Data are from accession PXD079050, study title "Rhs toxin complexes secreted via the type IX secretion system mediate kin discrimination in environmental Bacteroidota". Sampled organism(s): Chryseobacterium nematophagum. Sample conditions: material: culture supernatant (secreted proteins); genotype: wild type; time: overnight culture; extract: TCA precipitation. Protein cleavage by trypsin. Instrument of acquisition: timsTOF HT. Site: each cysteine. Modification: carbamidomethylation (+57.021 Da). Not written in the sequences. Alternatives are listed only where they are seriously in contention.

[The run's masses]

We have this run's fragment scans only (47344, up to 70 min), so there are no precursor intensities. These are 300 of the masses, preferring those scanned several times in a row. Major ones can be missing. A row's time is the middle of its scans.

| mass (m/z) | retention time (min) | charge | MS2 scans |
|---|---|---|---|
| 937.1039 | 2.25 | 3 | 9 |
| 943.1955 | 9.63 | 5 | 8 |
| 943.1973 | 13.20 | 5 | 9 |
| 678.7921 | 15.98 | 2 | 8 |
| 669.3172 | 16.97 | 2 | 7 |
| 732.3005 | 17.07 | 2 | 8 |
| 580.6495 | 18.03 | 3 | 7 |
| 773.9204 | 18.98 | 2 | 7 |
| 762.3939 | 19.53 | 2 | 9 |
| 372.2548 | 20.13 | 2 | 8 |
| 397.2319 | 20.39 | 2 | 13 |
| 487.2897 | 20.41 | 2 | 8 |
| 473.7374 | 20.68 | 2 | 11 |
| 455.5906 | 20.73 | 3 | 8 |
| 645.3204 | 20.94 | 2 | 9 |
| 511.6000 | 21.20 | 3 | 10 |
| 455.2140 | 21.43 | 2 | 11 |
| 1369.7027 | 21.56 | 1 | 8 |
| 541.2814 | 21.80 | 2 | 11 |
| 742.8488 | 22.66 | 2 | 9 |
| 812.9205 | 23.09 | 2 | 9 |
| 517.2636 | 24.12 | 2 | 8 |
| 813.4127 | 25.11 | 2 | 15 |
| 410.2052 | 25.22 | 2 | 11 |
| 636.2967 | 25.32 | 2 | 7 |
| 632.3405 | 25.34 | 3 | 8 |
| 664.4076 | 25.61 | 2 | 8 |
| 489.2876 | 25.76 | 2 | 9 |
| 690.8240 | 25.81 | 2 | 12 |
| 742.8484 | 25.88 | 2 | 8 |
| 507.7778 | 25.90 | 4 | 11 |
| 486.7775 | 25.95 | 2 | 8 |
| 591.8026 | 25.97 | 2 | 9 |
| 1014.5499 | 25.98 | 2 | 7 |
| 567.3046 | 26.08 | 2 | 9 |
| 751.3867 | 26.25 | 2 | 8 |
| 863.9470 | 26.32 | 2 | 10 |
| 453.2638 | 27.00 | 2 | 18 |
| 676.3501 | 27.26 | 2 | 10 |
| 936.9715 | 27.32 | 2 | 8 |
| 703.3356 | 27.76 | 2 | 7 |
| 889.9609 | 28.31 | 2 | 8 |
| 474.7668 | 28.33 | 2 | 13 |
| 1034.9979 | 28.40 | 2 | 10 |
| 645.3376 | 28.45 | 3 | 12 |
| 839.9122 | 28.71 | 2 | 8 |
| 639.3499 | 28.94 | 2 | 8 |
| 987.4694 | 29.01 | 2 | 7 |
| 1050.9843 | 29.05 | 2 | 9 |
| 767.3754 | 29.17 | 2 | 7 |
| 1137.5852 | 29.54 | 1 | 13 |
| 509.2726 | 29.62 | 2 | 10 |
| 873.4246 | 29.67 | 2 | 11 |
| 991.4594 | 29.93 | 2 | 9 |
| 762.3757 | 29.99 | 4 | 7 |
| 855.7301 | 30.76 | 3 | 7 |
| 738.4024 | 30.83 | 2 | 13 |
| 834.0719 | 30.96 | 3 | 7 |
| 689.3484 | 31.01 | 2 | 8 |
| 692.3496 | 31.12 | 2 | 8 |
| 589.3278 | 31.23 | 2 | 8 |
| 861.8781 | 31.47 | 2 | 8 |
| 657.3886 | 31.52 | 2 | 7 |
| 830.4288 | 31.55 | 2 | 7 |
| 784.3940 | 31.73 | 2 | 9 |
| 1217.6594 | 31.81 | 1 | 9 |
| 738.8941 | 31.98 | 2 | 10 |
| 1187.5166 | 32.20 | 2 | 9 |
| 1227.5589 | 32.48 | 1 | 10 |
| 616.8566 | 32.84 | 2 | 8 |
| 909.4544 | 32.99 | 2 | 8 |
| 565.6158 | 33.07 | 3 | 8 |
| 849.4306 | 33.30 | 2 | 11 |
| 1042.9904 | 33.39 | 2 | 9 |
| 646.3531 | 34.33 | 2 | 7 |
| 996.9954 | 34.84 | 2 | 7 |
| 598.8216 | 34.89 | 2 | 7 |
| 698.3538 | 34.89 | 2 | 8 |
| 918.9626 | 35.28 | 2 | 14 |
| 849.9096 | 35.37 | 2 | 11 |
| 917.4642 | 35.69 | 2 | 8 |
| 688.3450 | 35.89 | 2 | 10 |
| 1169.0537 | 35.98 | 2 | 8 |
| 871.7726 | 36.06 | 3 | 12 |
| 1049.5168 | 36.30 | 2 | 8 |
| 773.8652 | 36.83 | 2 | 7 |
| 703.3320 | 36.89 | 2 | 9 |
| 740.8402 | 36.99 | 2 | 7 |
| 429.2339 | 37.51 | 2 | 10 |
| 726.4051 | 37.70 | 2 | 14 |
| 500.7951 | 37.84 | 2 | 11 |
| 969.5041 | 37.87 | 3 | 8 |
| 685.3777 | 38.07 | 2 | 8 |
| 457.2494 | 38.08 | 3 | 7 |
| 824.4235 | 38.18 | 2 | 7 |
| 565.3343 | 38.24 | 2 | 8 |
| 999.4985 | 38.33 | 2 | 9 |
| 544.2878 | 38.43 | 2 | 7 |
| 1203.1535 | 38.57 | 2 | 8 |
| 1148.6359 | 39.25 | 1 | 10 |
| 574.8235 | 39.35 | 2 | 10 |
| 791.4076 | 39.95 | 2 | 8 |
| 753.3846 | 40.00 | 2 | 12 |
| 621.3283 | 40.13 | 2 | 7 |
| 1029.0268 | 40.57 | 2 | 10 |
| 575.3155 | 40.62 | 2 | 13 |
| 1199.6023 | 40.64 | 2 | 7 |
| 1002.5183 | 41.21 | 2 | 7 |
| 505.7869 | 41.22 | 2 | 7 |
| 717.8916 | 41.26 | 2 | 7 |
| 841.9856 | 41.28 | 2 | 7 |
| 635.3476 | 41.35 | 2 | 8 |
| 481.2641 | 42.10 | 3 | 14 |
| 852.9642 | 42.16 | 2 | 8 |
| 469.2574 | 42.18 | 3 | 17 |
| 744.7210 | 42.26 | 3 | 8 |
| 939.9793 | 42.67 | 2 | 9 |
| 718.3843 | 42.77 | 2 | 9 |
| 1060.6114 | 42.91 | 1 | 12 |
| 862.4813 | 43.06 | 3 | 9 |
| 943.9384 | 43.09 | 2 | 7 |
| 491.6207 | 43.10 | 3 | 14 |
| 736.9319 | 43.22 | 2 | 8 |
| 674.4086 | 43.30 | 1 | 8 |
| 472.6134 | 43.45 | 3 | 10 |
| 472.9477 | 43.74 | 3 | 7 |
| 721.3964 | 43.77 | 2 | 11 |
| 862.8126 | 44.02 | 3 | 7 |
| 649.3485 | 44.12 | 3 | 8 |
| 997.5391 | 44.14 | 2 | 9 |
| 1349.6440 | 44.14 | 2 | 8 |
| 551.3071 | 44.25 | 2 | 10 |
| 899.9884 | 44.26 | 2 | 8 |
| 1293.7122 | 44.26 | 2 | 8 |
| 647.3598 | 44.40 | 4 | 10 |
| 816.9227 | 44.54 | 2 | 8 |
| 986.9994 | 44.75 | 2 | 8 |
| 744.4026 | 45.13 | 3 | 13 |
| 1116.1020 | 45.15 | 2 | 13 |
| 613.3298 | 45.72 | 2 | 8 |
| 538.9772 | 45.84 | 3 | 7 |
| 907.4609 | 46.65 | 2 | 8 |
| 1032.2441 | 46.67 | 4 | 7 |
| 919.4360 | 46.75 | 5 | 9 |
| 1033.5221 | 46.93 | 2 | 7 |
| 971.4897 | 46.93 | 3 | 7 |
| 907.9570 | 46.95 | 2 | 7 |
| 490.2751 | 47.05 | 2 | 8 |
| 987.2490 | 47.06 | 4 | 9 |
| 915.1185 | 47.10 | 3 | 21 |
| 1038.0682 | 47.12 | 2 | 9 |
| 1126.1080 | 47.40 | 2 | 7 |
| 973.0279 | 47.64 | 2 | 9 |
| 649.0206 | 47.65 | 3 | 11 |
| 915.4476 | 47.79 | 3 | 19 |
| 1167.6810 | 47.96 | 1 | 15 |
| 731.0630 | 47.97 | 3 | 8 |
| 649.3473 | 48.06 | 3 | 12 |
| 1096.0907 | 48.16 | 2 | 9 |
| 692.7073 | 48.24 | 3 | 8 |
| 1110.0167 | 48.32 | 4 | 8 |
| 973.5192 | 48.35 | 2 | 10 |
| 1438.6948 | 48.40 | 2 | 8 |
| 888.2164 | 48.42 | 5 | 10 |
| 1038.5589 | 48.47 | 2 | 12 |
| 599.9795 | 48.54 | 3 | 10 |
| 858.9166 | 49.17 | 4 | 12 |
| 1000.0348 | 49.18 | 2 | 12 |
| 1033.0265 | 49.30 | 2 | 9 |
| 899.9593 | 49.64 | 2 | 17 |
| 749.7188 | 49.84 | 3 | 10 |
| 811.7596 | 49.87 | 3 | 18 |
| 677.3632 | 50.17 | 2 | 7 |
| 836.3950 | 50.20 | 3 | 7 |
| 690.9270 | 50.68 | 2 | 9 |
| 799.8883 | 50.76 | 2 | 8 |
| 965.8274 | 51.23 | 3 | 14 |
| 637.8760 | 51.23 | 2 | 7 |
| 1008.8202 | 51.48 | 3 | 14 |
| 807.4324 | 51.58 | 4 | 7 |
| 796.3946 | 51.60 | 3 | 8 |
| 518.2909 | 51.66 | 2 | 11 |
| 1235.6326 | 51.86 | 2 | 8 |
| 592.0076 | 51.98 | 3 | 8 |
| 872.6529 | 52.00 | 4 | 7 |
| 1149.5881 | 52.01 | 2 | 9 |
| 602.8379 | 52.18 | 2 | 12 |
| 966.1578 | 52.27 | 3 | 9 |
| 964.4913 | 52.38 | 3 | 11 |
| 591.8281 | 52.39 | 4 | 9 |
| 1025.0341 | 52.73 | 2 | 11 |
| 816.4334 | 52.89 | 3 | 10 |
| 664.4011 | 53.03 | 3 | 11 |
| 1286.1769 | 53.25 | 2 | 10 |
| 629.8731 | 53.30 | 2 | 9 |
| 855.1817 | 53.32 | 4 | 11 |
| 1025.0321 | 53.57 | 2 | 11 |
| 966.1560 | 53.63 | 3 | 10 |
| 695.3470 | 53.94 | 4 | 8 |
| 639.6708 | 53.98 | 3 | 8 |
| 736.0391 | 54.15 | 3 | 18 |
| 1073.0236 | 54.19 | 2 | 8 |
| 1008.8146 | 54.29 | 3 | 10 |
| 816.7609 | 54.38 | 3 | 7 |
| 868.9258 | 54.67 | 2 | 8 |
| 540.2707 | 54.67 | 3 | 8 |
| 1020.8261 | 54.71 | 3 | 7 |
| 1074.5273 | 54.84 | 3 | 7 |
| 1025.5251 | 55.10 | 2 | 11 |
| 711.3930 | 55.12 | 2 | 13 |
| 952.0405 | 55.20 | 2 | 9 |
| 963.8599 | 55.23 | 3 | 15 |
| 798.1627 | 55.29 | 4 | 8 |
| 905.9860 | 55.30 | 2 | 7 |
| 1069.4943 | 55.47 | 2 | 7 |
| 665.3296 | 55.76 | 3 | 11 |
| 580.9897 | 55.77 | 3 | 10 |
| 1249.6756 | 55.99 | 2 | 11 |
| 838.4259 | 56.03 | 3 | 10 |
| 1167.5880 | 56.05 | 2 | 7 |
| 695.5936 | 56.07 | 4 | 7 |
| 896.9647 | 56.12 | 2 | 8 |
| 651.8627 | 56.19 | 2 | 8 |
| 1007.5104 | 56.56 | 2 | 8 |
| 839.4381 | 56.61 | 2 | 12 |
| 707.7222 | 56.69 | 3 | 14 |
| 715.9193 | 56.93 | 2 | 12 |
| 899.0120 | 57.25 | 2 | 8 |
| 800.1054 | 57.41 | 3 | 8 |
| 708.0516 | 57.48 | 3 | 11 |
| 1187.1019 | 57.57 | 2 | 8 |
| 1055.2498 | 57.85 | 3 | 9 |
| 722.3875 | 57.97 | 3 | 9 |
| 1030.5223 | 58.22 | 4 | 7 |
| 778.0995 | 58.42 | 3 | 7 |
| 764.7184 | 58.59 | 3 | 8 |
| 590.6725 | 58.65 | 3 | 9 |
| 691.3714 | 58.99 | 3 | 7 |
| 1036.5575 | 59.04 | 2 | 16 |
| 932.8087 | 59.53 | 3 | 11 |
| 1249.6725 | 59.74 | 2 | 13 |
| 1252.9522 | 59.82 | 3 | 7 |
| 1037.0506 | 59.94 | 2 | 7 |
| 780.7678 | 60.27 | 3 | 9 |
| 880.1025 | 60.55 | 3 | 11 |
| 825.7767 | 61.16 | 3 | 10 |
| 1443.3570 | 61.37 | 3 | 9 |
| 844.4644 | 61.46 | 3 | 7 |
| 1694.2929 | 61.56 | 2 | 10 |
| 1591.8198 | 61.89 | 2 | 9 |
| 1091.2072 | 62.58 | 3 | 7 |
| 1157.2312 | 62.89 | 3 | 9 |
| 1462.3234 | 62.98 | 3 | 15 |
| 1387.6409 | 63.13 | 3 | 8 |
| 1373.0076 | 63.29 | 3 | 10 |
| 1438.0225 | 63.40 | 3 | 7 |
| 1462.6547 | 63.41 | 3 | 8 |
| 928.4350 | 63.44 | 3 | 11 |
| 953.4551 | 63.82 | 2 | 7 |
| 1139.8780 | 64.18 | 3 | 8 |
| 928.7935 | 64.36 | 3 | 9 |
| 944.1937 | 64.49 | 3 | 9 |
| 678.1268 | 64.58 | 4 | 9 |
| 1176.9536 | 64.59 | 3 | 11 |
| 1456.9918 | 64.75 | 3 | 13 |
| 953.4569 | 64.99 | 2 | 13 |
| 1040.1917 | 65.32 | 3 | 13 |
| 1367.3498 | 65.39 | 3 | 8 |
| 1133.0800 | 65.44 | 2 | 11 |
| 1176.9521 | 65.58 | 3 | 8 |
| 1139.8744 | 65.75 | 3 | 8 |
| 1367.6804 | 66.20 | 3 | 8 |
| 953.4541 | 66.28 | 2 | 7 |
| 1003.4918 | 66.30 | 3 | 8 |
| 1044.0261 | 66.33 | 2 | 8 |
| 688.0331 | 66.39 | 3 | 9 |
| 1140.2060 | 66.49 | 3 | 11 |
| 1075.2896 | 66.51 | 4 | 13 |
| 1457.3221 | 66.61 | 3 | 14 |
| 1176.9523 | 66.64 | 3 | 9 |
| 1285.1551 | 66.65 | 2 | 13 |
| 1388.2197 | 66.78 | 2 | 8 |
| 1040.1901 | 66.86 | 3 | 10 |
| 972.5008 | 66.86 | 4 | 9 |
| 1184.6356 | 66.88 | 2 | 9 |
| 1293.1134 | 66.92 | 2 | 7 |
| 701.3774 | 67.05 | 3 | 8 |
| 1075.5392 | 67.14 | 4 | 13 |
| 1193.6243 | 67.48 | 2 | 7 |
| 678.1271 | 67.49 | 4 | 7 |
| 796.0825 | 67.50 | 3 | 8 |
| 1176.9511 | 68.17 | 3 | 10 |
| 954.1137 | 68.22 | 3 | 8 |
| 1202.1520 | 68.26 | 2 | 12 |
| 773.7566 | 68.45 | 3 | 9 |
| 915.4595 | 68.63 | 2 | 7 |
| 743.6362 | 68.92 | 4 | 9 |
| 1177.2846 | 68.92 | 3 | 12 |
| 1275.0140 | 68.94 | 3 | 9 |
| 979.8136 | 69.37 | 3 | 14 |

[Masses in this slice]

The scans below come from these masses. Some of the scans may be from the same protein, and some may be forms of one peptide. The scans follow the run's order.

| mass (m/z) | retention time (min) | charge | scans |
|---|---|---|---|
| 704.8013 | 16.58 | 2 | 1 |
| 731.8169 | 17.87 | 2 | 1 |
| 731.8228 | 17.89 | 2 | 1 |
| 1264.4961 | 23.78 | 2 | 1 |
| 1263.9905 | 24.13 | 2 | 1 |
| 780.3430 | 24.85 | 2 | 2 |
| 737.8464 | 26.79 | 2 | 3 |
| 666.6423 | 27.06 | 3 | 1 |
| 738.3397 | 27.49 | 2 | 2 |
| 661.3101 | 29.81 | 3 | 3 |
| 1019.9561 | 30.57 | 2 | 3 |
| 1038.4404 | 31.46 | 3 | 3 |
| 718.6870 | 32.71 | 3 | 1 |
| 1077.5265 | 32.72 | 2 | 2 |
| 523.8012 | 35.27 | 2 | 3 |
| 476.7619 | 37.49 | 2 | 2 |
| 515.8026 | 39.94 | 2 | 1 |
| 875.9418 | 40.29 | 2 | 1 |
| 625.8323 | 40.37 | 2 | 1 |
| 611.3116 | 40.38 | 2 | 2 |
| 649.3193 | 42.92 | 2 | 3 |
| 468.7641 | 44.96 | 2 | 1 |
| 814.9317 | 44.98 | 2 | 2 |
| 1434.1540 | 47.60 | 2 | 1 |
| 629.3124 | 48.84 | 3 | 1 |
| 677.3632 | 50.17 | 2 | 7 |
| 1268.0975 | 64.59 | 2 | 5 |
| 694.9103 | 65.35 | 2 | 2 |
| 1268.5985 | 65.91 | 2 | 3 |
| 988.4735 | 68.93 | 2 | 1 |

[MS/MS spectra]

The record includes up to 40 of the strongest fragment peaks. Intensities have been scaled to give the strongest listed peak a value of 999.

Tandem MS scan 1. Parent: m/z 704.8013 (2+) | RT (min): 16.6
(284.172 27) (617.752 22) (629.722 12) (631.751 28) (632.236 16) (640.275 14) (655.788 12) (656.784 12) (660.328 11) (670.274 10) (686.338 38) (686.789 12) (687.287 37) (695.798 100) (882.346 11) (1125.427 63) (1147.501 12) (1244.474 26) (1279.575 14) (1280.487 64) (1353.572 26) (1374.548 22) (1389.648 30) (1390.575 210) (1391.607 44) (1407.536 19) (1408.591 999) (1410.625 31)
ID: ENSNYDRMDHK (confidence 0.90)
Source protein: T9SS C-terminal target domain-containing protein (D1632_01235, A0A3M7LGC4)
Ions assigned:
m/z 284.172: y2
m/z 631.751: b10^2
m/z 640.275: y10^2
m/z 686.338: y5
m/z 695.798: parent-18^2
m/z 1125.427: b9
m/z 1147.501: y9-18
m/z 1244.474: b10-18
m/z 1408.591: parent

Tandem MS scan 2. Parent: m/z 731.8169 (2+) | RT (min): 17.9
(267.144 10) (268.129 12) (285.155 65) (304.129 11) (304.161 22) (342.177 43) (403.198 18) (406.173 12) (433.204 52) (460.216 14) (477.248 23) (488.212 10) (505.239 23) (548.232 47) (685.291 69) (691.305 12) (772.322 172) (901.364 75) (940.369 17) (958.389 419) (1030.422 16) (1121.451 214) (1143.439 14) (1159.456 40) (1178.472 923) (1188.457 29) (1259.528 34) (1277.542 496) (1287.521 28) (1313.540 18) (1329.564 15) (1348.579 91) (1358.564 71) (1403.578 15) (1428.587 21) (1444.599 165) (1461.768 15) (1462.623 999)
ID: NAVGYGESHDEER (confidence 0.99)
Source protein: T9SS C-terminal target domain-containing protein (D1632_01235, A0A3M7LGC4)
Ions assigned:
m/z 267.144: b3-18
m/z 268.129: b3-17
m/z 285.155: b3
m/z 304.161: y2
m/z 342.177: b4
m/z 433.204: y3
m/z 477.248: a5
m/z 488.212: b5-17
m/z 505.239: b5
m/z 548.232: y4
m/z 685.291: y5
m/z 691.305: b7
m/z 772.322: y6
m/z 901.364: y7
m/z 940.369: y8-18
m/z 958.389: y8
m/z 1030.422: b10
m/z 1121.451: y9
m/z 1159.456: b11
m/z 1178.472: y10
m/z 1259.528: y11-18
m/z 1277.542: y11
m/z 1348.579: y12
m/z 1462.623: parent

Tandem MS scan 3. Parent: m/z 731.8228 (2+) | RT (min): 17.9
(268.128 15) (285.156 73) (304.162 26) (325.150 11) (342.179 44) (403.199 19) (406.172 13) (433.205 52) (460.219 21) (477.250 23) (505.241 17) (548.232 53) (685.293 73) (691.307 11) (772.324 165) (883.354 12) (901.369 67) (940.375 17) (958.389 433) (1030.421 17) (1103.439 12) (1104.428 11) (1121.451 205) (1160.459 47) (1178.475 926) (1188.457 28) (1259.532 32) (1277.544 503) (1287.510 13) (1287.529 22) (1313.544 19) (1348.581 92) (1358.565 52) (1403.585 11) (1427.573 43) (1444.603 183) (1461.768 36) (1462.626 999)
Same precursor as scan 2 and at about the same time. Recurring here: that scan's y5, y6, y7, y8, y9, y10, y11 and y12.
ID: NAVGYGESHDEER (confidence 0.90)
Source protein: T9SS C-terminal target domain-containing protein (D1632_01235, A0A3M7LGC4)
Ions assigned:
m/z 268.128: b3-17
m/z 285.156: b3
m/z 304.162: y2
m/z 325.150: b4-17
m/z 342.179: b4
m/z 433.205: y3
m/z 477.250: a5
m/z 505.241: b5
m/z 548.232: y4
m/z 685.293: y5
m/z 691.307: b7
m/z 772.324: y6
m/z 883.354: y7-18
m/z 901.369: y7
m/z 940.375: y8-18
m/z 958.389: y8
m/z 1030.421: b10
m/z 1103.439: y9-18
m/z 1104.428: y9-17
m/z 1121.451: y9
m/z 1160.459: y10-18
m/z 1178.475: y10
m/z 1259.532: y11-18
m/z 1277.544: y11
m/z 1348.581: y12
m/z 1462.626: parent

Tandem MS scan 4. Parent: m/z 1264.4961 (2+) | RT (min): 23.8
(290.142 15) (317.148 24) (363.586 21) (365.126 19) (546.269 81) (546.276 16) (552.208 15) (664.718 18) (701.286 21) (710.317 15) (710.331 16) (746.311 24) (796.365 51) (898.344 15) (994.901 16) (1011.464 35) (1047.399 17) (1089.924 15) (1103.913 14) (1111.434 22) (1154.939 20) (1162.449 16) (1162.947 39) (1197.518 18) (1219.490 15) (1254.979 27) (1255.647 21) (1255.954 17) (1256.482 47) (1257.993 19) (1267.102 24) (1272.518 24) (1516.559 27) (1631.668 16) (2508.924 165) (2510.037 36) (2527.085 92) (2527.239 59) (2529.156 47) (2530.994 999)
ID: GFTQSCSENDETCTNSYQQDR selected as M+1 (confidence 0.85)
Source protein: T9SS C-terminal target domain-containing protein (D1632_01235, A0A3M7LGC4)
Ions assigned:
m/z 290.142: y2
m/z 546.269: y4
m/z 701.286: y11^2
m/z 796.365: y6
m/z 1011.464: y8
m/z 1047.399: y17^2
m/z 1111.434: y18^2
m/z 1254.979: parent-18^2
m/z 1272.518: y10
m/z 1516.559: b13

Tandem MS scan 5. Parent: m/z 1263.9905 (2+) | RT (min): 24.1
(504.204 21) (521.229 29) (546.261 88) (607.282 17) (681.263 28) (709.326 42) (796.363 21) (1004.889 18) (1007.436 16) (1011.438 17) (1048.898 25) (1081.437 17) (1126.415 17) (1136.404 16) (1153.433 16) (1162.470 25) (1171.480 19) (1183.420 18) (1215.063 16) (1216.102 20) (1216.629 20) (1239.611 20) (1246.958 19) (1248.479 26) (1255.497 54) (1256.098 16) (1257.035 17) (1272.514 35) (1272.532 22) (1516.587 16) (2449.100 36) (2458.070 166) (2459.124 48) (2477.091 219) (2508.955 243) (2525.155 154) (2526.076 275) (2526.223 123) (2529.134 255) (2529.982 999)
ID: GFTQSCSENDETCTNSYQQDR (confidence 0.90)
Source protein: T9SS C-terminal target domain-containing protein (D1632_01235, A0A3M7LGC4)
Ions assigned:
m/z 504.204: b5-17
m/z 521.229: b5
m/z 546.261: y4
m/z 681.263: b6
m/z 709.326: y5
m/z 796.363: y6
m/z 1011.438: y8
m/z 1126.415: b10
m/z 1153.433: y19-17^2
m/z 1171.480: y9
m/z 1255.497: parent-17^2
m/z 1272.532: y10
m/z 1516.587: y12

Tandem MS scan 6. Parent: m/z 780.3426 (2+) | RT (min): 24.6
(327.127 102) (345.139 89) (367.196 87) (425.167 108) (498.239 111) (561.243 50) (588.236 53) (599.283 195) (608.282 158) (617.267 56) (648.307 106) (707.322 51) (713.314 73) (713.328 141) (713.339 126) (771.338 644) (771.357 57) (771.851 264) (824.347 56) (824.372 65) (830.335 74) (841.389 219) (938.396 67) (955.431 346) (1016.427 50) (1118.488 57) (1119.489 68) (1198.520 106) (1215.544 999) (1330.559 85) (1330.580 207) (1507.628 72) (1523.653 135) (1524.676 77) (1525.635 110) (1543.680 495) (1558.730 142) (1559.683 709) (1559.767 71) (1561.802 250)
ID: QTDPYNQNTMGYK (confidence 0.99)
Source protein: T9SS C-terminal target domain-containing protein (D1632_01235, A0A3M7LGC4)
Ions assigned:
m/z 327.127: b3-18
m/z 345.139: b3
m/z 367.196: y3
m/z 425.167: b4-17
m/z 498.239: y4
m/z 588.236: b5-17
m/z 599.283: y5
m/z 608.282: y10^2
m/z 617.267: int PYNQN
m/z 707.322: y12-18^2
m/z 713.328: y6
m/z 771.338: parent-18^2
m/z 824.372: y7-17
m/z 830.335: b7-17
m/z 841.389: y7
m/z 938.396: y8-17
m/z 955.431: y8
m/z 1118.488: y9
m/z 1119.489: y9 isotope
m/z 1198.520: y10-17
m/z 1215.544: y10
m/z 1330.580: y11
m/z 1559.683: parent

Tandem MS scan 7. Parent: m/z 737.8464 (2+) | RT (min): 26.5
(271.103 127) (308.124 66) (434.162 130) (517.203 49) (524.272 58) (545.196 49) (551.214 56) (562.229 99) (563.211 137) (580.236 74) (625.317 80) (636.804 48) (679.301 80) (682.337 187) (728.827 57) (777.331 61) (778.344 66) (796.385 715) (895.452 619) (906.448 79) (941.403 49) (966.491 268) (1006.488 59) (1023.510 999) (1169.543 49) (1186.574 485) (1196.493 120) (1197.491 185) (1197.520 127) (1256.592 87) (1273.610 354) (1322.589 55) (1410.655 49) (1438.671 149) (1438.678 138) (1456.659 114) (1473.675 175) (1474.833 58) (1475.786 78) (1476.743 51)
ID: NSSYGAVNGTYDVK (confidence 0.99)
Source protein: T9SS C-terminal target domain-containing protein (D1632_01235, A0A3M7LGC4)
Ions assigned:
m/z 271.103: b3-18
m/z 308.124: int SYG
m/z 524.272: y4
m/z 562.229: b6-18
m/z 563.211: b6-17
m/z 580.236: b6
m/z 625.317: y5
m/z 679.301: b7
m/z 682.337: y6
m/z 796.385: y7
m/z 895.452: y8
m/z 966.491: y9
m/z 1006.488: y10-17
m/z 1023.510: y10
m/z 1169.543: y11-17
m/z 1186.574: y11
m/z 1273.610: y12

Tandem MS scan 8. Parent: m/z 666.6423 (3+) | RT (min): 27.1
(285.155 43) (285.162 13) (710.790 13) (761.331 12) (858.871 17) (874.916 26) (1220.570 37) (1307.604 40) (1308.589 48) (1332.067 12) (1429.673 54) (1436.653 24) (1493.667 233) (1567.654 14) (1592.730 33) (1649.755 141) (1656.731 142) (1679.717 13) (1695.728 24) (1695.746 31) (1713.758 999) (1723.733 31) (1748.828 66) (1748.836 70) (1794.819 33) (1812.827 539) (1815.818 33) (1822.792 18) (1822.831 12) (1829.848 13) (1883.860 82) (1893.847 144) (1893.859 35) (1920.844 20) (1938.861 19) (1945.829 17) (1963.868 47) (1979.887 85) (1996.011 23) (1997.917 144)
Relative to scan 3, the neutral mass is about 535.27 Da heavier. Shared peaks include scan 3's b3. Moved by the same mass: that scan's y5 to 1220.570 (y9 here), y6 to 1307.604 (y10 here), y7 to 1436.653 (y11 here), y8 to 1493.667 (y12 here), y9 to 1656.731 (y13 here).
ID: NAVGYGESHDEERLM[+15.9949]FK (confidence 0.99)
Source protein: T9SS C-terminal target domain-containing protein (D1632_01235, A0A3M7LGC4)
Ions assigned:
m/z 285.155: b3
m/z 1220.570: y9
m/z 1307.604: y10
m/z 1429.673: y12-64
m/z 1436.653: y11
m/z 1493.667: y12
m/z 1592.730: y13-64
m/z 1649.755: y14-64
m/z 1656.731: y13
m/z 1695.746: y14-18
m/z 1713.758: y14
m/z 1748.828: y15-64
m/z 1794.819: y15-18
m/z 1812.827: y15
m/z 1883.860: y16

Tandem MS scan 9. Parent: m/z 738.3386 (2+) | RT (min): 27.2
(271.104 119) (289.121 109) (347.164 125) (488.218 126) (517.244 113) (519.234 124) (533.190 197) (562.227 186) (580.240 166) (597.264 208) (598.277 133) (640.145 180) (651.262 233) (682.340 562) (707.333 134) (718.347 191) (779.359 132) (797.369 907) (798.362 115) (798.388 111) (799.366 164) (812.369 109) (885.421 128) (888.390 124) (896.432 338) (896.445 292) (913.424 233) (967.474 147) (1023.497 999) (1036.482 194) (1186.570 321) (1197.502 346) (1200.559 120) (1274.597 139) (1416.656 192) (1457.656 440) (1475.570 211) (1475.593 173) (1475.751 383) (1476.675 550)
Against scan 7, this peptide measures about 0.98 Da heavier. The peaks in common include scan 7's b6 and y6. Moved by the same mass: that scan's y7 to 797.369, y8 to 896.432, y9 to 967.474, y12 to 1274.597.
ID: NSSYGAVN[+0.9840]GTYDVK (confidence 0.90)
Source protein: T9SS C-terminal target domain-containing protein (D1632_01235, A0A3M7LGC4)
Ions assigned:
m/z 271.104: b3-18
m/z 562.227: b6-18
m/z 580.240: b6
m/z 682.340: y6
m/z 779.359: y7-18
m/z 797.369: y7
m/z 896.432: y8
m/z 967.474: y9
m/z 1274.597: y12

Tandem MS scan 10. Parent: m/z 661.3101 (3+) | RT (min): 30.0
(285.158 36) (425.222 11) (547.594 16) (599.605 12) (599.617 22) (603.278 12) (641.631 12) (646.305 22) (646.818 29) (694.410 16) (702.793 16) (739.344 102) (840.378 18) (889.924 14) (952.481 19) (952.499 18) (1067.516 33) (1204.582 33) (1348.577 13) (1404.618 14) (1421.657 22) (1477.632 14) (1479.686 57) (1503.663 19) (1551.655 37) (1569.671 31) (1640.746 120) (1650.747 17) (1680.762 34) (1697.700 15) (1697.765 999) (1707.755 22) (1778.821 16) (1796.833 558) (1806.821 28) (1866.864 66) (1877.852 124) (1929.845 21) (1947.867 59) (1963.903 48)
Compared with scan 8, this peptide measures about 16.00 Da lighter. Recurring here: scan 8's b3. Shifted by that mass: that scan's y9 to 1204.582, y13 to 1640.746, y14 to 1697.765, y15 to 1796.833.
ID: NAVGYGESHDEERLMFK (confidence 0.99)
Source protein: T9SS C-terminal target domain-containing protein (D1632_01235, A0A3M7LGC4)
Ions assigned:
m/z 285.158: b3
m/z 425.222: y3
m/z 599.617: y15^3
m/z 646.305: y10^2
m/z 694.410: y5
m/z 739.344: y12^2
m/z 840.378: y14-18^2
m/z 889.924: y15-18^2
m/z 952.499: y7
m/z 1067.516: y8
m/z 1204.582: y9
m/z 1640.746: y13
m/z 1697.765: y14
m/z 1778.821: y15-18
m/z 1796.833: y15

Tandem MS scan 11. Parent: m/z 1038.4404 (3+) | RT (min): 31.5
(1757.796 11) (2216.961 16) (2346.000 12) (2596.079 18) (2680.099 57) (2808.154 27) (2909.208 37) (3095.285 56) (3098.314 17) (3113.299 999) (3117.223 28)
ID: GFTQSCSENDETCTNSYQQDRVDIMK (confidence 0.60)
Source protein: T9SS C-terminal target domain-containing protein (D1632_01235, A0A3M7LGC4), if the peptide is right
Ions assigned:
m/z 1757.796: y14
m/z 2216.961: y18
m/z 2346.000: y19
m/z 2680.099: y22
m/z 2808.154: y23
m/z 2909.208: y24
m/z 3113.299: parent

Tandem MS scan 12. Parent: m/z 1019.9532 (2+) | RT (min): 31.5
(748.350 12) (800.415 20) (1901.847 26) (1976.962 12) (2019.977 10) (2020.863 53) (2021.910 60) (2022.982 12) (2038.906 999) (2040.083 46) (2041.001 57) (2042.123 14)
ID: HSYNVFNDFN[+0.9840]HTSQATR (confidence 0.25); alternatively HSYNVFN[+0.9840]DFNHTSQATR (confidence 0.20); alternatively HSYNVFNDFNHTSQ[+0.9840]ATR (confidence 0.05)
Source protein: T9SS C-terminal target domain-containing protein (D1632_01235, A0A3M7LGC4), if the peptide is right
Ions assigned (best match):
m/z 748.350: b6
m/z 800.415: y7
m/z 1901.847: y16
m/z 2038.906: parent

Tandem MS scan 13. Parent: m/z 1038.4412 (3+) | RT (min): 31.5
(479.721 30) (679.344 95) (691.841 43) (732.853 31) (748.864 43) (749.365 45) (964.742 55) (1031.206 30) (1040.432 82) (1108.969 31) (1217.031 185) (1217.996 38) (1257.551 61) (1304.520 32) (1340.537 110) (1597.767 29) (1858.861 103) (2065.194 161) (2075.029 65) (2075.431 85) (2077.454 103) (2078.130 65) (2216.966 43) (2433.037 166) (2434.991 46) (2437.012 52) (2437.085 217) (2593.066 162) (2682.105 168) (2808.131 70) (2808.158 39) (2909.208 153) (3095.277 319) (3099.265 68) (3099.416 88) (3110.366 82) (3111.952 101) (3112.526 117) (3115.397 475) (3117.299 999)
ID: GFTQSCSENDETCTNSYQQDRVDIMK (confidence 0.90)
Source protein: T9SS C-terminal target domain-containing protein (D1632_01235, A0A3M7LGC4)
Ions assigned:
m/z 691.841: y11^2
m/z 748.864: y12^2
m/z 749.365: y12^2 isotope
m/z 1217.031: y20^2
m/z 1304.520: b22^2
m/z 1597.767: y13
m/z 1858.861: y15
m/z 2216.966: y18
m/z 2433.037: y20
m/z 2593.066: y21
m/z 2808.158: y23
m/z 2909.208: y24

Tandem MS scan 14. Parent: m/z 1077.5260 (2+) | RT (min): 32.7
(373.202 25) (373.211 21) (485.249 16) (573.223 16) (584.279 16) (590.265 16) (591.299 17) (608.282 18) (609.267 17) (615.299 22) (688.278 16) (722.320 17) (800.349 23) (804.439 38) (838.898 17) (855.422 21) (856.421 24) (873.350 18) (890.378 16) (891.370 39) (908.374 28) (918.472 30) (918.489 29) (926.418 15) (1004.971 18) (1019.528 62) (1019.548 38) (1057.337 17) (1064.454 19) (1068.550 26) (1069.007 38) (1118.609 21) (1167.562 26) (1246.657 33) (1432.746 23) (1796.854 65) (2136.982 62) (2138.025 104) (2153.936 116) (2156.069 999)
ID: TGQASYNWQVTNFQRPEK (confidence 0.99)
Source protein: T9SS C-terminal target domain-containing protein (D1632_01235, A0A3M7LGC4)
Ions assigned:
m/z 373.211: y3
m/z 590.265: b6-18
m/z 722.320: b7
m/z 804.439: y6
m/z 855.422: y13^2
m/z 890.378: b8-18
m/z 891.370: b8-17
m/z 908.374: b8
m/z 918.472: y7
m/z 1019.528: y8
m/z 1069.007: parent-17^2
m/z 1118.609: y9
m/z 1246.657: y10
m/z 1432.746: y11
m/z 1796.854: y14

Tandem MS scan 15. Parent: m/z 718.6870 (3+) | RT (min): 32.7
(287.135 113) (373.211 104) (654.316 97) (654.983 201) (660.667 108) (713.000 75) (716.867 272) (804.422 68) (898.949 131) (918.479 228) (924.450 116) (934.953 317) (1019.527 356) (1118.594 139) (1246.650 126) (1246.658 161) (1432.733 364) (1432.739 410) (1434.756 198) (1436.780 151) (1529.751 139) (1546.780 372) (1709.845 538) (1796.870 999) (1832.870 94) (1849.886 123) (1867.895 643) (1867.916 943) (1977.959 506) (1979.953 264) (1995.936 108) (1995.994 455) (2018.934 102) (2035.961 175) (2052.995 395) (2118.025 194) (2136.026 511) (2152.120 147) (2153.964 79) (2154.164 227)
Same neutral mass as scan 14, in a different charge state and at about the same time. The peaks in common include scan 14's y3, y6, y7, y8, y9, y10, y11 and y14.
ID: TGQASYNWQVTNFQRPEK (confidence 0.99)
Source protein: T9SS C-terminal target domain-containing protein (D1632_01235, A0A3M7LGC4)
Ions assigned:
m/z 287.135: b3
m/z 373.211: y3
m/z 713.000: parent-17^3
m/z 716.867: y11^2
m/z 804.422: y6
m/z 898.949: y14^2
m/z 918.479: y7
m/z 1019.527: y8
m/z 1118.594: y9
m/z 1246.650: y10
m/z 1432.733: y11
m/z 1529.751: y12-17
m/z 1546.780: y12
m/z 1709.845: y13
m/z 1796.870: y14
m/z 1849.886: y15-18
m/z 1867.916: y15
m/z 1977.959: y16-18
m/z 1995.994: y16
m/z 2035.961: y17-17
m/z 2052.995: y17

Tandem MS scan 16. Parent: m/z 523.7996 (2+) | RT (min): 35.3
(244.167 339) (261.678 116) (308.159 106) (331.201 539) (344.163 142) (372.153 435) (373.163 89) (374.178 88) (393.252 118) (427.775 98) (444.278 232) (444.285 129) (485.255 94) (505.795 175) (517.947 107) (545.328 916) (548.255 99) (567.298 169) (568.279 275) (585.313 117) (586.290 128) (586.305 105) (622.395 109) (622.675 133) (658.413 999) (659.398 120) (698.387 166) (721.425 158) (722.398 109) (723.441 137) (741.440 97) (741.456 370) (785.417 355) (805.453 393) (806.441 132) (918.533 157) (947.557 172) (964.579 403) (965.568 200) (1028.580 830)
ID: QLM[+15.9949]LTLSPK (confidence 0.99)
Source protein: DUF4835 family protein (D1632_01270, A0A3M7LD17)
Ions assigned:
m/z 244.167: y2
m/z 331.201: y3
m/z 372.153: b3-17
m/z 444.285: y4
m/z 545.328: y5
m/z 585.313: b5-18
m/z 586.290: b5-17
m/z 658.413: y6
m/z 698.387: b6-18
m/z 741.456: y7-64
m/z 785.417: b7-18
m/z 805.453: y7
m/z 918.533: y8

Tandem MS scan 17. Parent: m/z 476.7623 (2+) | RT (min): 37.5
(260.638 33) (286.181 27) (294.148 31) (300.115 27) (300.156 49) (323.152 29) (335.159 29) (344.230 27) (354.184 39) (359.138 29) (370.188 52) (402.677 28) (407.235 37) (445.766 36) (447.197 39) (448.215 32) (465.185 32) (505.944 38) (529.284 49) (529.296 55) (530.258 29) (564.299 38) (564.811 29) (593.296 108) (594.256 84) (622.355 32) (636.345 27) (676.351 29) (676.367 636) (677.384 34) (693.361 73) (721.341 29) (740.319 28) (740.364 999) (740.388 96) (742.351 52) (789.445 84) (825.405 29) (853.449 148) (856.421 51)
ID: VIFDALM[+15.9949]K (confidence 0.98)
Source protein: DUF4835 family protein (D1632_01270, A0A3M7LD17)
Ions assigned:
m/z 294.148: y2
m/z 300.156: int DAL
m/z 407.235: y3
m/z 529.296: y5-64
m/z 593.296: y5
m/z 676.367: y6-64
m/z 740.364: y6
m/z 789.445: y7-64
m/z 853.449: y7

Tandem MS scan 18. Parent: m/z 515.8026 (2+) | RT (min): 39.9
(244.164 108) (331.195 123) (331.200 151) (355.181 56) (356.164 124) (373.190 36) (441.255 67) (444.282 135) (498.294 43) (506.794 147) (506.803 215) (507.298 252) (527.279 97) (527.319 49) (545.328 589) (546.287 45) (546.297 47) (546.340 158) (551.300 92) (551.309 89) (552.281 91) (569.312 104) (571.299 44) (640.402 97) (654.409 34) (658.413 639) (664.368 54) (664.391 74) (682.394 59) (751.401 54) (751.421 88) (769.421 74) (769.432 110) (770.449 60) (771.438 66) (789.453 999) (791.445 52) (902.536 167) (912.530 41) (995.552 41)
Against scan 16, the neutral mass is about 15.99 Da lighter. The peaks in common include that scan's y2, y3, y4, y5 and y6. Moved by the same mass: scan 16's y7 to 789.453, y8 to 902.536.
ID: QLMLTLSPK (confidence 0.99)
Source protein: DUF4835 family protein (D1632_01270, A0A3M7LD17)
Ions assigned:
m/z 244.164: y2
m/z 331.195: y3
m/z 355.181: b3-18
m/z 356.164: b3-17
m/z 373.190: b3
m/z 444.282: y4
m/z 506.794: parent-18^2
m/z 527.319: y5-18
m/z 545.328: y5
m/z 569.312: b5-18
m/z 640.402: y6-18
m/z 658.413: y6
m/z 682.394: b6-18
m/z 769.432: b7-18
m/z 771.438: y7-18
m/z 789.453: y7
m/z 902.536: y8

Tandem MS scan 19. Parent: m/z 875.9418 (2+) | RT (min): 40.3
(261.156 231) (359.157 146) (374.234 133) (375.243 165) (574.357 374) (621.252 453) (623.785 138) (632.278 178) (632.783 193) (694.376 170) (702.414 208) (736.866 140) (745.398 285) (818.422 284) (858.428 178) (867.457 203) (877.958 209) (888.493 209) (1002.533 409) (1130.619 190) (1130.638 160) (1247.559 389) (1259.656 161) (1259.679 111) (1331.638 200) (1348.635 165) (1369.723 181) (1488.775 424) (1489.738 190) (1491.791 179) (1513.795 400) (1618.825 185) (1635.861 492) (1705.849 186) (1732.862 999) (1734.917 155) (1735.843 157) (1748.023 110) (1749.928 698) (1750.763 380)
ID: DFTQEKNWQSLINK (confidence 0.99)
Source protein: T9SS C-terminal target domain-containing protein (D1632_01235, A0A3M7LGC4)
Ions assigned:
m/z 261.156: y2
m/z 359.157: int TQE
m/z 374.234: y3
m/z 574.357: y5
m/z 621.252: b5
m/z 623.785: b10-18^2
m/z 632.783: b10^2
m/z 694.376: y11^2
m/z 702.414: y6
m/z 736.866: b12-18^2
m/z 818.422: y13^2
m/z 888.493: y7
m/z 1002.533: y8
m/z 1130.638: y9
m/z 1259.679: y10
m/z 1369.723: y11-18
m/z 1488.775: y12
m/z 1618.825: y13-17
m/z 1635.861: y13

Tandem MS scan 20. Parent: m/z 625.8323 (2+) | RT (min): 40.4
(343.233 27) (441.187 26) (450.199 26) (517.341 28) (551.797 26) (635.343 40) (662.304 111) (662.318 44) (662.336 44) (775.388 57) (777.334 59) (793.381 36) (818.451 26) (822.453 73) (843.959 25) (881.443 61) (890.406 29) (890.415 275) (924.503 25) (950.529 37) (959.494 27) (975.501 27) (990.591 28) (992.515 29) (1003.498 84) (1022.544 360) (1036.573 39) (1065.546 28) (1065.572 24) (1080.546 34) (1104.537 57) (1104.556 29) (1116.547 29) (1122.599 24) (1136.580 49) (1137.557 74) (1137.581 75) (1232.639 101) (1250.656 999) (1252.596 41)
ID: IDGFRWDLTK (confidence 0.99)
Source protein: T9SS C-terminal target domain-containing protein (D1632_01235, A0A3M7LGC4)
Ions assigned:
m/z 343.233: y3-18
m/z 775.388: b6
m/z 818.451: y6
m/z 890.415: b7
m/z 975.501: a8
m/z 1003.498: b8
m/z 1022.544: y8
m/z 1104.556: b9
m/z 1250.656: parent

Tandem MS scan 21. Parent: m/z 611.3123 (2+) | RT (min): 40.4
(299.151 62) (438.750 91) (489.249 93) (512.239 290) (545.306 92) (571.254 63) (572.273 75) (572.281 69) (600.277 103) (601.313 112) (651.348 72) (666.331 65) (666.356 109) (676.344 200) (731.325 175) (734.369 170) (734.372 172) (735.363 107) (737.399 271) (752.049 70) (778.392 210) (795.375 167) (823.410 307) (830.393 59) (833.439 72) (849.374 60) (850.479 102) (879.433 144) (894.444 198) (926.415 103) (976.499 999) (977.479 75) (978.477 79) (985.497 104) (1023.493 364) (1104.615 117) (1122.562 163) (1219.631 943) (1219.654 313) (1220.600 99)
ID: VVEAFMQEIR (confidence 0.90)
Source protein: Integration host factor subunit beta (D1631_15005, A0A3M7THV8)
Ions assigned:
m/z 545.306: y4
m/z 676.344: y5
m/z 823.410: y6
m/z 894.444: y7
m/z 1023.493: y8
m/z 1122.562: y9

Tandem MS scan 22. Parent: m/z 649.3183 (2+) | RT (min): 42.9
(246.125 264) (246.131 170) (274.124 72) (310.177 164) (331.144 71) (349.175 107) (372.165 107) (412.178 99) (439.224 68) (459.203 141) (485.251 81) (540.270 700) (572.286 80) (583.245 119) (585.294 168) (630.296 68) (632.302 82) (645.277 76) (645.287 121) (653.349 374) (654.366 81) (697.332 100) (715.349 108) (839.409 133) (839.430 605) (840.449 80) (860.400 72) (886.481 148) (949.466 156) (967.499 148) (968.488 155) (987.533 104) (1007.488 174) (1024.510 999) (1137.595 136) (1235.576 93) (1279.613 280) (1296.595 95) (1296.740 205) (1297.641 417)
ID: CLGQWLTEYK (confidence 0.99)
Source protein: T9SS C-terminal target domain-containing protein (D1632_01235, A0A3M7LGC4)
Ions assigned:
m/z 246.125: a2
m/z 274.124: b2
m/z 310.177: y2
m/z 331.144: b3
m/z 372.165: int GQW
m/z 439.224: y3
m/z 459.203: b4
m/z 485.251: int LGQW
m/z 540.270: y4
m/z 645.277: b5
m/z 653.349: y5
m/z 839.430: y6
m/z 949.466: y7-18
m/z 967.499: y7
m/z 1007.488: y8-17
m/z 1024.510: y8
m/z 1137.595: y9

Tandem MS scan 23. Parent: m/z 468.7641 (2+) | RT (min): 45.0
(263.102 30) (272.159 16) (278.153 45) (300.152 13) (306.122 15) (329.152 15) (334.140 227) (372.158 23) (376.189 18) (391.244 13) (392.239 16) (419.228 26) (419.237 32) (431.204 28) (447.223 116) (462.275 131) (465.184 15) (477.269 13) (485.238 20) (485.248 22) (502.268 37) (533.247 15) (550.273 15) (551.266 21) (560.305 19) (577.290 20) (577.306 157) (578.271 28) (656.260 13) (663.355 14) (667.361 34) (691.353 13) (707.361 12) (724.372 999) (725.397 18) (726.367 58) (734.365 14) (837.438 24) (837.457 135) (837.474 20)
Against scan 17, this peptide measures about 16.00 Da lighter. Shifted by that mass: scan 17's y2 to 278.153, y3 to 391.244, y5 to 577.306, y6 to 724.372, y7 to 837.457.
ID: VIFDALMK (confidence 0.99)
Source protein: DUF4835 family protein (D1632_01270, A0A3M7LD17)
Ions assigned:
m/z 263.102: int FD
m/z 278.153: y2
m/z 334.140: int FDA
m/z 376.189: int IFD
m/z 391.244: y3
m/z 419.228: y7^2
m/z 447.223: int IFDA
m/z 462.275: y4
m/z 577.306: y5
m/z 724.372: y6
m/z 837.457: y7

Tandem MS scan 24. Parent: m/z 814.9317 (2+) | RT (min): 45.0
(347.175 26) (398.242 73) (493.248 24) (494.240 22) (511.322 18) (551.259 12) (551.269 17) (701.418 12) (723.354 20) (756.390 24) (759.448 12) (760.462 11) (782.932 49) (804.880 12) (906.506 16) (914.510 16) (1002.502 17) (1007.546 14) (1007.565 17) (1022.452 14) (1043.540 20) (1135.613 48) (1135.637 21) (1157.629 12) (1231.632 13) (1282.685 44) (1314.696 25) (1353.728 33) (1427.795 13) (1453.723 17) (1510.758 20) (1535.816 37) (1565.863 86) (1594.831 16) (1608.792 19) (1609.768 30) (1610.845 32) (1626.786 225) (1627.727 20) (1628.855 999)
ID: M[+15.9949]KAFGATFFTIPGPK (confidence 0.99)
Source protein: T9SS C-terminal target domain-containing protein (D1632_01235, A0A3M7LGC4)
Ions assigned:
m/z 347.175: b3
m/z 398.242: y4
m/z 494.240: b4
m/z 511.322: y5
m/z 551.259: b10-17^2
m/z 551.269: b5
m/z 723.354: b7
m/z 759.448: y7
m/z 782.932: parent-64^2
m/z 906.506: y8
m/z 1007.565: y9
m/z 1135.613: y11
m/z 1231.632: b11
m/z 1282.685: y12
m/z 1353.728: y13
m/z 1628.855: parent

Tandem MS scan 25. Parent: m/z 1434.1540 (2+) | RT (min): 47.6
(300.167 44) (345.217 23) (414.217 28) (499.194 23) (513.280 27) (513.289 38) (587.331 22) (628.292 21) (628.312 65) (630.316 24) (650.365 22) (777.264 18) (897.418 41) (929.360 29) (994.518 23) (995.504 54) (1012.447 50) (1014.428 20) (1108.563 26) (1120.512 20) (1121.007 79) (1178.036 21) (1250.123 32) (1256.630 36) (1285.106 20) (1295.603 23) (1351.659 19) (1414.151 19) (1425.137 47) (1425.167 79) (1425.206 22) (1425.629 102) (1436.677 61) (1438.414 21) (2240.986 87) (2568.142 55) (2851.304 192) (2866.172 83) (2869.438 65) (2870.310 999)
ID: LWNVDPDGDGYGDVAANNPYFNQTPK (confidence 0.90)
Source protein: T9SS C-terminal target domain-containing protein (D1632_01235, A0A3M7LGC4)
Ions assigned:
m/z 300.167: b2
m/z 345.217: y3
m/z 414.217: b3
m/z 513.280: b4
m/z 587.331: y5
m/z 628.312: b5
m/z 897.418: b8
m/z 994.518: y8
m/z 1012.447: b9
m/z 1108.563: y9
m/z 1120.512: y21^2
m/z 1178.036: y22^2
m/z 1425.137: parent-18^2
m/z 1425.629: parent-17^2
m/z 2568.142: y24

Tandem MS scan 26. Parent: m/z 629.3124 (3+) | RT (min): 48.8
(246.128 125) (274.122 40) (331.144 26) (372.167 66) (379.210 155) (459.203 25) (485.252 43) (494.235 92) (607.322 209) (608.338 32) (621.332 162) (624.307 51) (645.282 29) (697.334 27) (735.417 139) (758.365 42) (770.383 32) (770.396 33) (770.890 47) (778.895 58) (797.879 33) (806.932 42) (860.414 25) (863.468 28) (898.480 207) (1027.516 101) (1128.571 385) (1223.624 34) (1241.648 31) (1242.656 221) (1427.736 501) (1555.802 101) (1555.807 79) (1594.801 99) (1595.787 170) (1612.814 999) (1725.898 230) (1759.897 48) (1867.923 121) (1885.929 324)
Against scan 22, this peptide measures about 588.29 Da heavier. The peaks in common include scan 22's b2, b3, b4 and b5. Shifted by that mass: that scan's y2 to 898.480 (y7 here), y3 to 1027.516 (y8 here), y4 to 1128.571 (y9 here), y5 to 1241.648 (y10 here), y6 to 1427.736 (y11 here).
ID: CLGQWLTEYKIDGFR (confidence 0.99)
Source protein: T9SS C-terminal target domain-containing protein (D1632_01235, A0A3M7LGC4)
Ions assigned:
m/z 246.128: a2
m/z 274.122: b2
m/z 331.144: b3
m/z 372.167: int GQW
m/z 379.210: y3
m/z 459.203: b4
m/z 485.252: int LGQW
m/z 494.235: y4
m/z 607.322: y5
m/z 621.332: y10^2
m/z 645.282: b5
m/z 735.417: y6
m/z 758.365: b6
m/z 898.480: y7
m/z 1027.516: y8
m/z 1128.571: y9
m/z 1241.648: y10
m/z 1427.736: y11
m/z 1555.802: y12
m/z 1594.801: y13-18
m/z 1595.787: y13-17
m/z 1612.814: y13
m/z 1725.898: y14
m/z 1885.929: parent

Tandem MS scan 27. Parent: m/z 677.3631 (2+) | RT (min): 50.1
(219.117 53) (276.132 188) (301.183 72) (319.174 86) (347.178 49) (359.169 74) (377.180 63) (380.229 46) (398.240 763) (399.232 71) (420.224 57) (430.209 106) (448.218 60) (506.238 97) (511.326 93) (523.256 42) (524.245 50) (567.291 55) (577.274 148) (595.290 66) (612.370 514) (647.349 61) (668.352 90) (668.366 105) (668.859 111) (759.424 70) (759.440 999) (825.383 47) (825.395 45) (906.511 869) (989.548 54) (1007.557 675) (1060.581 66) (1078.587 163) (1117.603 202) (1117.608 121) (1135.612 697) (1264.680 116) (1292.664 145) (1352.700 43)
Relative to scan 24, the neutral mass is about 275.14 Da lighter. Shared peaks include that scan's y4, y5, y7, y8, y9 and y11. Moved by the same mass: scan 24's b5 to 276.132 (b3 here), b7 to 448.218 (b5 here), y13 to 1078.587 (y10 here).
ID: AFGATFFTIPGPK (confidence 0.99)
Source protein: T9SS C-terminal target domain-containing protein (D1632_01235, A0A3M7LGC4)
Ions assigned:
m/z 219.117: b2
m/z 276.132: b3
m/z 301.183: y3
m/z 319.174: a4
m/z 347.178: b4
m/z 377.180: int FGAT
m/z 380.229: y7^2
m/z 398.240: y4
m/z 420.224: a5
m/z 430.209: b5-18
m/z 448.218: b5
m/z 511.326: y5
m/z 567.291: a6
m/z 577.274: b6-18
m/z 595.290: b6
m/z 612.370: y6
m/z 668.352: parent-18^2
m/z 668.859: parent-17^2
m/z 759.440: y7
m/z 825.395: b8-18
m/z 906.511: y8
m/z 989.548: y9-18
m/z 1007.557: y9
m/z 1060.581: y10-18
m/z 1078.587: y10
m/z 1117.603: y11-18
m/z 1135.612: y11
m/z 1264.680: y12-18

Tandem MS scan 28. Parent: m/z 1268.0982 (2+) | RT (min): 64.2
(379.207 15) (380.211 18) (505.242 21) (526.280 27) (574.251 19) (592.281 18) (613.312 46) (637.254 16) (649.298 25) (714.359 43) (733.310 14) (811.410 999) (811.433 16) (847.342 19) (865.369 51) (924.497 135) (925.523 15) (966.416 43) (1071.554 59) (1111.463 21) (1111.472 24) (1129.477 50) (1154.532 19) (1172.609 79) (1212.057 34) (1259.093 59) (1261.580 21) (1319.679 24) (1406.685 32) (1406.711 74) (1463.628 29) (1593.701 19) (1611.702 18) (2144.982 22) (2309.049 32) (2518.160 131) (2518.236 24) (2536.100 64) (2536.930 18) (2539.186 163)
ID: LNYNSGTDTYSFTFIPTSFFGR (confidence 0.99)
Source protein: T9SS C-terminal target domain-containing protein (D1632_01235, A0A3M7LGC4)
Ions assigned:
m/z 379.207: y3
m/z 505.242: b4
m/z 526.280: y4
m/z 592.281: b5
m/z 613.312: y5
m/z 649.298: b6
m/z 714.359: y6
m/z 733.310: b7-17
m/z 811.410: y7
m/z 865.369: b8
m/z 924.497: y8
m/z 966.416: b9
m/z 1071.554: y9
m/z 1111.472: b10-18
m/z 1129.477: b10
m/z 1154.532: y20^2
m/z 1172.609: y10
m/z 1259.093: parent-18^2
m/z 1319.679: y11
m/z 1406.711: y12
m/z 1593.701: b14-18
m/z 1611.702: b14
m/z 2144.982: y19

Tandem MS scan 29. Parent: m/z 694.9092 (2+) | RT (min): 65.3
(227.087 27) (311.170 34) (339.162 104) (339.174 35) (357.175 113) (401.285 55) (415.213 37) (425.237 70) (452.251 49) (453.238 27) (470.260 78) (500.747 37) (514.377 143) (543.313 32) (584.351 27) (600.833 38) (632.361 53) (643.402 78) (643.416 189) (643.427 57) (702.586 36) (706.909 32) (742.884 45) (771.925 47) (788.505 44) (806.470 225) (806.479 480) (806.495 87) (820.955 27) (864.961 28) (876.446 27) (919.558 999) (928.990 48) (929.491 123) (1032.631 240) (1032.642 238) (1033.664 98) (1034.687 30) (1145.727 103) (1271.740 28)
ID: ENLIIYELLLR (confidence 0.99)
Source protein: T9SS C-terminal target domain-containing protein (D1632_01235, A0A3M7LGC4)
Ions assigned:
m/z 339.162: b3-18
m/z 357.175: b3
m/z 401.285: y3
m/z 452.251: b4-18
m/z 453.238: b4-17
m/z 470.260: b4
m/z 514.377: y4
m/z 643.416: y5
m/z 806.479: y6
m/z 919.558: y7
m/z 1032.642: y8
m/z 1145.727: y9

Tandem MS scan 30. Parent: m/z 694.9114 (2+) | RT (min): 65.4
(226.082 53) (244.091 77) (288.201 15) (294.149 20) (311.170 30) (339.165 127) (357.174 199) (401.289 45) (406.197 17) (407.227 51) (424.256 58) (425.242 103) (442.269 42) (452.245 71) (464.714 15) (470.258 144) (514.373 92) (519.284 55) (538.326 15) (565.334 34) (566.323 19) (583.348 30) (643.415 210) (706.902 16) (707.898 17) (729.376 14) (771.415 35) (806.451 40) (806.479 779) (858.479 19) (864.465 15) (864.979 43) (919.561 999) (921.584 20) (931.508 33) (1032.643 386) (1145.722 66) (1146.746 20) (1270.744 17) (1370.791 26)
Same precursor as scan 29 and at about the same time. The peaks in common include scan 29's b4, y3, y4, y5, y6, y7, y8 and y9.
ID: ENLIIYELLLR (confidence 0.99)
Source protein: T9SS C-terminal target domain-containing protein (D1632_01235, A0A3M7LGC4)
Ions assigned:
m/z 226.082: b2-18
m/z 244.091: b2
m/z 288.201: y2
m/z 339.165: b3-18
m/z 357.174: b3
m/z 401.289: y3
m/z 406.197: int IYE
m/z 442.269: a4
m/z 452.245: b4-18
m/z 470.258: b4
m/z 514.373: y4
m/z 519.284: int IIYE
m/z 565.334: b5-18
m/z 566.323: b5-17
m/z 583.348: b5
m/z 643.415: y5
m/z 729.376: b6-17
m/z 806.479: y6
m/z 919.561: y7
m/z 1032.643: y8
m/z 1145.722: y9

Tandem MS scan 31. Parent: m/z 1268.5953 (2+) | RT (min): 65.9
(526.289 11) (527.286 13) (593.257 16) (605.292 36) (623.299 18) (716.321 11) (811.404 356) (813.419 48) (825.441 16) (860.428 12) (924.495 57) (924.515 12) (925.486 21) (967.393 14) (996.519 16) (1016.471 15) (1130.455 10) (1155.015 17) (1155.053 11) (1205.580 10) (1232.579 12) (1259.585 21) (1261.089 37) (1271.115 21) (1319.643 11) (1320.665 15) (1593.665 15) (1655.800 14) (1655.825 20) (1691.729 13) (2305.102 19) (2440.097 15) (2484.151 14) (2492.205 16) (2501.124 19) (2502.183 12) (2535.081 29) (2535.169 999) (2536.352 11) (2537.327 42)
Compared with scan 28, the neutral mass is about 0.99 Da heavier. Recurring here: scan 28's y7 and y8. Moved by the same mass, divided by the ion's charge: scan 28's b9 to 967.393, b10 to 1130.455, y20^2 to 1155.015.
ID: LNYN[+0.9840]SGTDTYSFTFIPTSFFGR (confidence 0.70); alternatively LN[+0.9840]YNSGTDTYSFTFIPTSFFGR (confidence 0.10)
Source protein: T9SS C-terminal target domain-containing protein (D1632_01235, A0A3M7LGC4), if the peptide is right
Ions assigned (best match):
m/z 593.257: b5
m/z 811.404: y7
m/z 924.495: y8
m/z 967.393: b9
m/z 1130.455: b10
m/z 1155.015: y20^2

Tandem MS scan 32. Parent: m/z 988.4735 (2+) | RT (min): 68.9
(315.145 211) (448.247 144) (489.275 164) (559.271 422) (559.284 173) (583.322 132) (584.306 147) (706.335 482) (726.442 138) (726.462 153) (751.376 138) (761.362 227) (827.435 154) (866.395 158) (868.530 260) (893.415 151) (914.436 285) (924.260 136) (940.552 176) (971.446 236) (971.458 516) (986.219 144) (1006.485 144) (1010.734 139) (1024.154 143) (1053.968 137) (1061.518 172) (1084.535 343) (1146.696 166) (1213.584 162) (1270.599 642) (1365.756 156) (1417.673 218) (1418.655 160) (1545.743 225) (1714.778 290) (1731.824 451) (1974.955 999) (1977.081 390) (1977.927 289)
ID: MIWQFGELGYDFSINR (confidence 0.99)
Source protein: T9SS C-terminal target domain-containing protein (D1632_01235, A0A3M7LGC4)
Ions assigned:
m/z 315.145: int WQ
m/z 489.275: y4
m/z 559.271: b4
m/z 706.335: b5
m/z 751.376: y6
m/z 866.395: y14^2
m/z 914.436: y7
m/z 971.458: y8
m/z 1084.535: y9
m/z 1213.584: y10
m/z 1270.599: y11
m/z 1417.673: y12
m/z 1545.743: y13
m/z 1714.778: y14-17
m/z 1731.824: y14

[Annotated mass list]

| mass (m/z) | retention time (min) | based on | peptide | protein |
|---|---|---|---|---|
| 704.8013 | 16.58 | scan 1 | ENSNYDRMDHK | T9SS C-terminal target domain-containing protein (A0A3M7LGC4) |
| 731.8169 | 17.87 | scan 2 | NAVGYGESHDEER | T9SS C-terminal target domain-containing protein (A0A3M7LGC4) |
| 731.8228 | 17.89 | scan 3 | NAVGYGESHDEER | T9SS C-terminal target domain-containing protein (A0A3M7LGC4) |
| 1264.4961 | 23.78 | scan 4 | GFTQSCSENDETCTNSYQQDR selected as M+1 | T9SS C-terminal target domain-containing protein (A0A3M7LGC4) |
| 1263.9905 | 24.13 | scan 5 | GFTQSCSENDETCTNSYQQDR | T9SS C-terminal target domain-containing protein (A0A3M7LGC4) |
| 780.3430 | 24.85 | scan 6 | QTDPYNQNTMGYK | T9SS C-terminal target domain-containing protein (A0A3M7LGC4) |
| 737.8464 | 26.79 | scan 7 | NSSYGAVNGTYDVK | T9SS C-terminal target domain-containing protein (A0A3M7LGC4) |
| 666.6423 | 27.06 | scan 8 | NAVGYGESHDEERLM[+15.9949]FK | T9SS C-terminal target domain-containing protein (A0A3M7LGC4) |
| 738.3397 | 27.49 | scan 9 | NSSYGAVN[+0.9840]GTYDVK | T9SS C-terminal target domain-containing protein (A0A3M7LGC4) |
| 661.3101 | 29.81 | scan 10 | NAVGYGESHDEERLMFK | T9SS C-terminal target domain-containing protein (A0A3M7LGC4) |
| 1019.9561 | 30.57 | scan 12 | HSYNVFNDFN[+0.9840]HTSQATR (only a guess) | T9SS C-terminal target domain-containing protein (A0A3M7LGC4), if the peptide is right |
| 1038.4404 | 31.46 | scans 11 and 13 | GFTQSCSENDETCTNSYQQDRVDIMK | T9SS C-terminal target domain-containing protein (A0A3M7LGC4) |
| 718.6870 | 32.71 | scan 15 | TGQASYNWQVTNFQRPEK | T9SS C-terminal target domain-containing protein (A0A3M7LGC4) |
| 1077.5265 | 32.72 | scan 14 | TGQASYNWQVTNFQRPEK | T9SS C-terminal target domain-containing protein (A0A3M7LGC4) |
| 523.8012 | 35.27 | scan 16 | QLM[+15.9949]LTLSPK | DUF4835 family protein (A0A3M7LD17) |
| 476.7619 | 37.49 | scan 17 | VIFDALM[+15.9949]K | DUF4835 family protein (A0A3M7LD17) |
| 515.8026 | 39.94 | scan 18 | QLMLTLSPK | DUF4835 family protein (A0A3M7LD17) |
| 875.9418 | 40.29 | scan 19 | DFTQEKNWQSLINK | T9SS C-terminal target domain-containing protein (A0A3M7LGC4) |
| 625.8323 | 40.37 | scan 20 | IDGFRWDLTK | T9SS C-terminal target domain-containing protein (A0A3M7LGC4) |
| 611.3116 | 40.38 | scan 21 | VVEAFMQEIR | Integration host factor subunit beta (A0A3M7THV8) |
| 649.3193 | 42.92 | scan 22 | CLGQWLTEYK | T9SS C-terminal target domain-containing protein (A0A3M7LGC4) |
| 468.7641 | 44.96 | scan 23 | VIFDALMK | DUF4835 family protein (A0A3M7LD17) |
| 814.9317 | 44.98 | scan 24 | M[+15.9949]KAFGATFFTIPGPK | T9SS C-terminal target domain-containing protein (A0A3M7LGC4) |
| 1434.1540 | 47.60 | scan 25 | LWNVDPDGDGYGDVAANNPYFNQTPK | T9SS C-terminal target domain-containing protein (A0A3M7LGC4) |
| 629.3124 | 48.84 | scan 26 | CLGQWLTEYKIDGFR | T9SS C-terminal target domain-containing protein (A0A3M7LGC4) |
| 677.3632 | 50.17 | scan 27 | AFGATFFTIPGPK | T9SS C-terminal target domain-containing protein (A0A3M7LGC4) |
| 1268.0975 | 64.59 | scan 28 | LNYNSGTDTYSFTFIPTSFFGR | T9SS C-terminal target domain-containing protein (A0A3M7LGC4) |
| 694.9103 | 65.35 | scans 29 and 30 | ENLIIYELLLR | T9SS C-terminal target domain-containing protein (A0A3M7LGC4) |
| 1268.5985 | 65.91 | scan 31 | LNYN[+0.9840]SGTDTYSFTFIPTSFFGR (uncertain) | T9SS C-terminal target domain-containing protein (A0A3M7LGC4), if the peptide is right |
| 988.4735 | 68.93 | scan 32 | MIWQFGELGYDFSINR | T9SS C-terminal target domain-containing protein (A0A3M7LGC4) |

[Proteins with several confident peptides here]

- Scans 1, 2, 3, 4, 5, 6, 7, 8, 9, 10, 13, 14, 15, 19, 20, 22, 24, 25, 26, 27, 28, 29, 30 and 32: 18 peptides of T9SS C-terminal target domain-containing protein (D1632_01235, A0A3M7LGC4). These scans cover residues 88-109, 354-396, 474-499, 522-567, 613-636, 644-674 and 683-713 of its 946 residues. Scans 11, 12 and 31 may belong here too.
- Scans 16, 17, 18 and 23: 2 peptides of DUF4835 family protein (D1632_01270, A0A3M7LD17). These scans cover residues 232-239 and 283-291 of its 300 residues.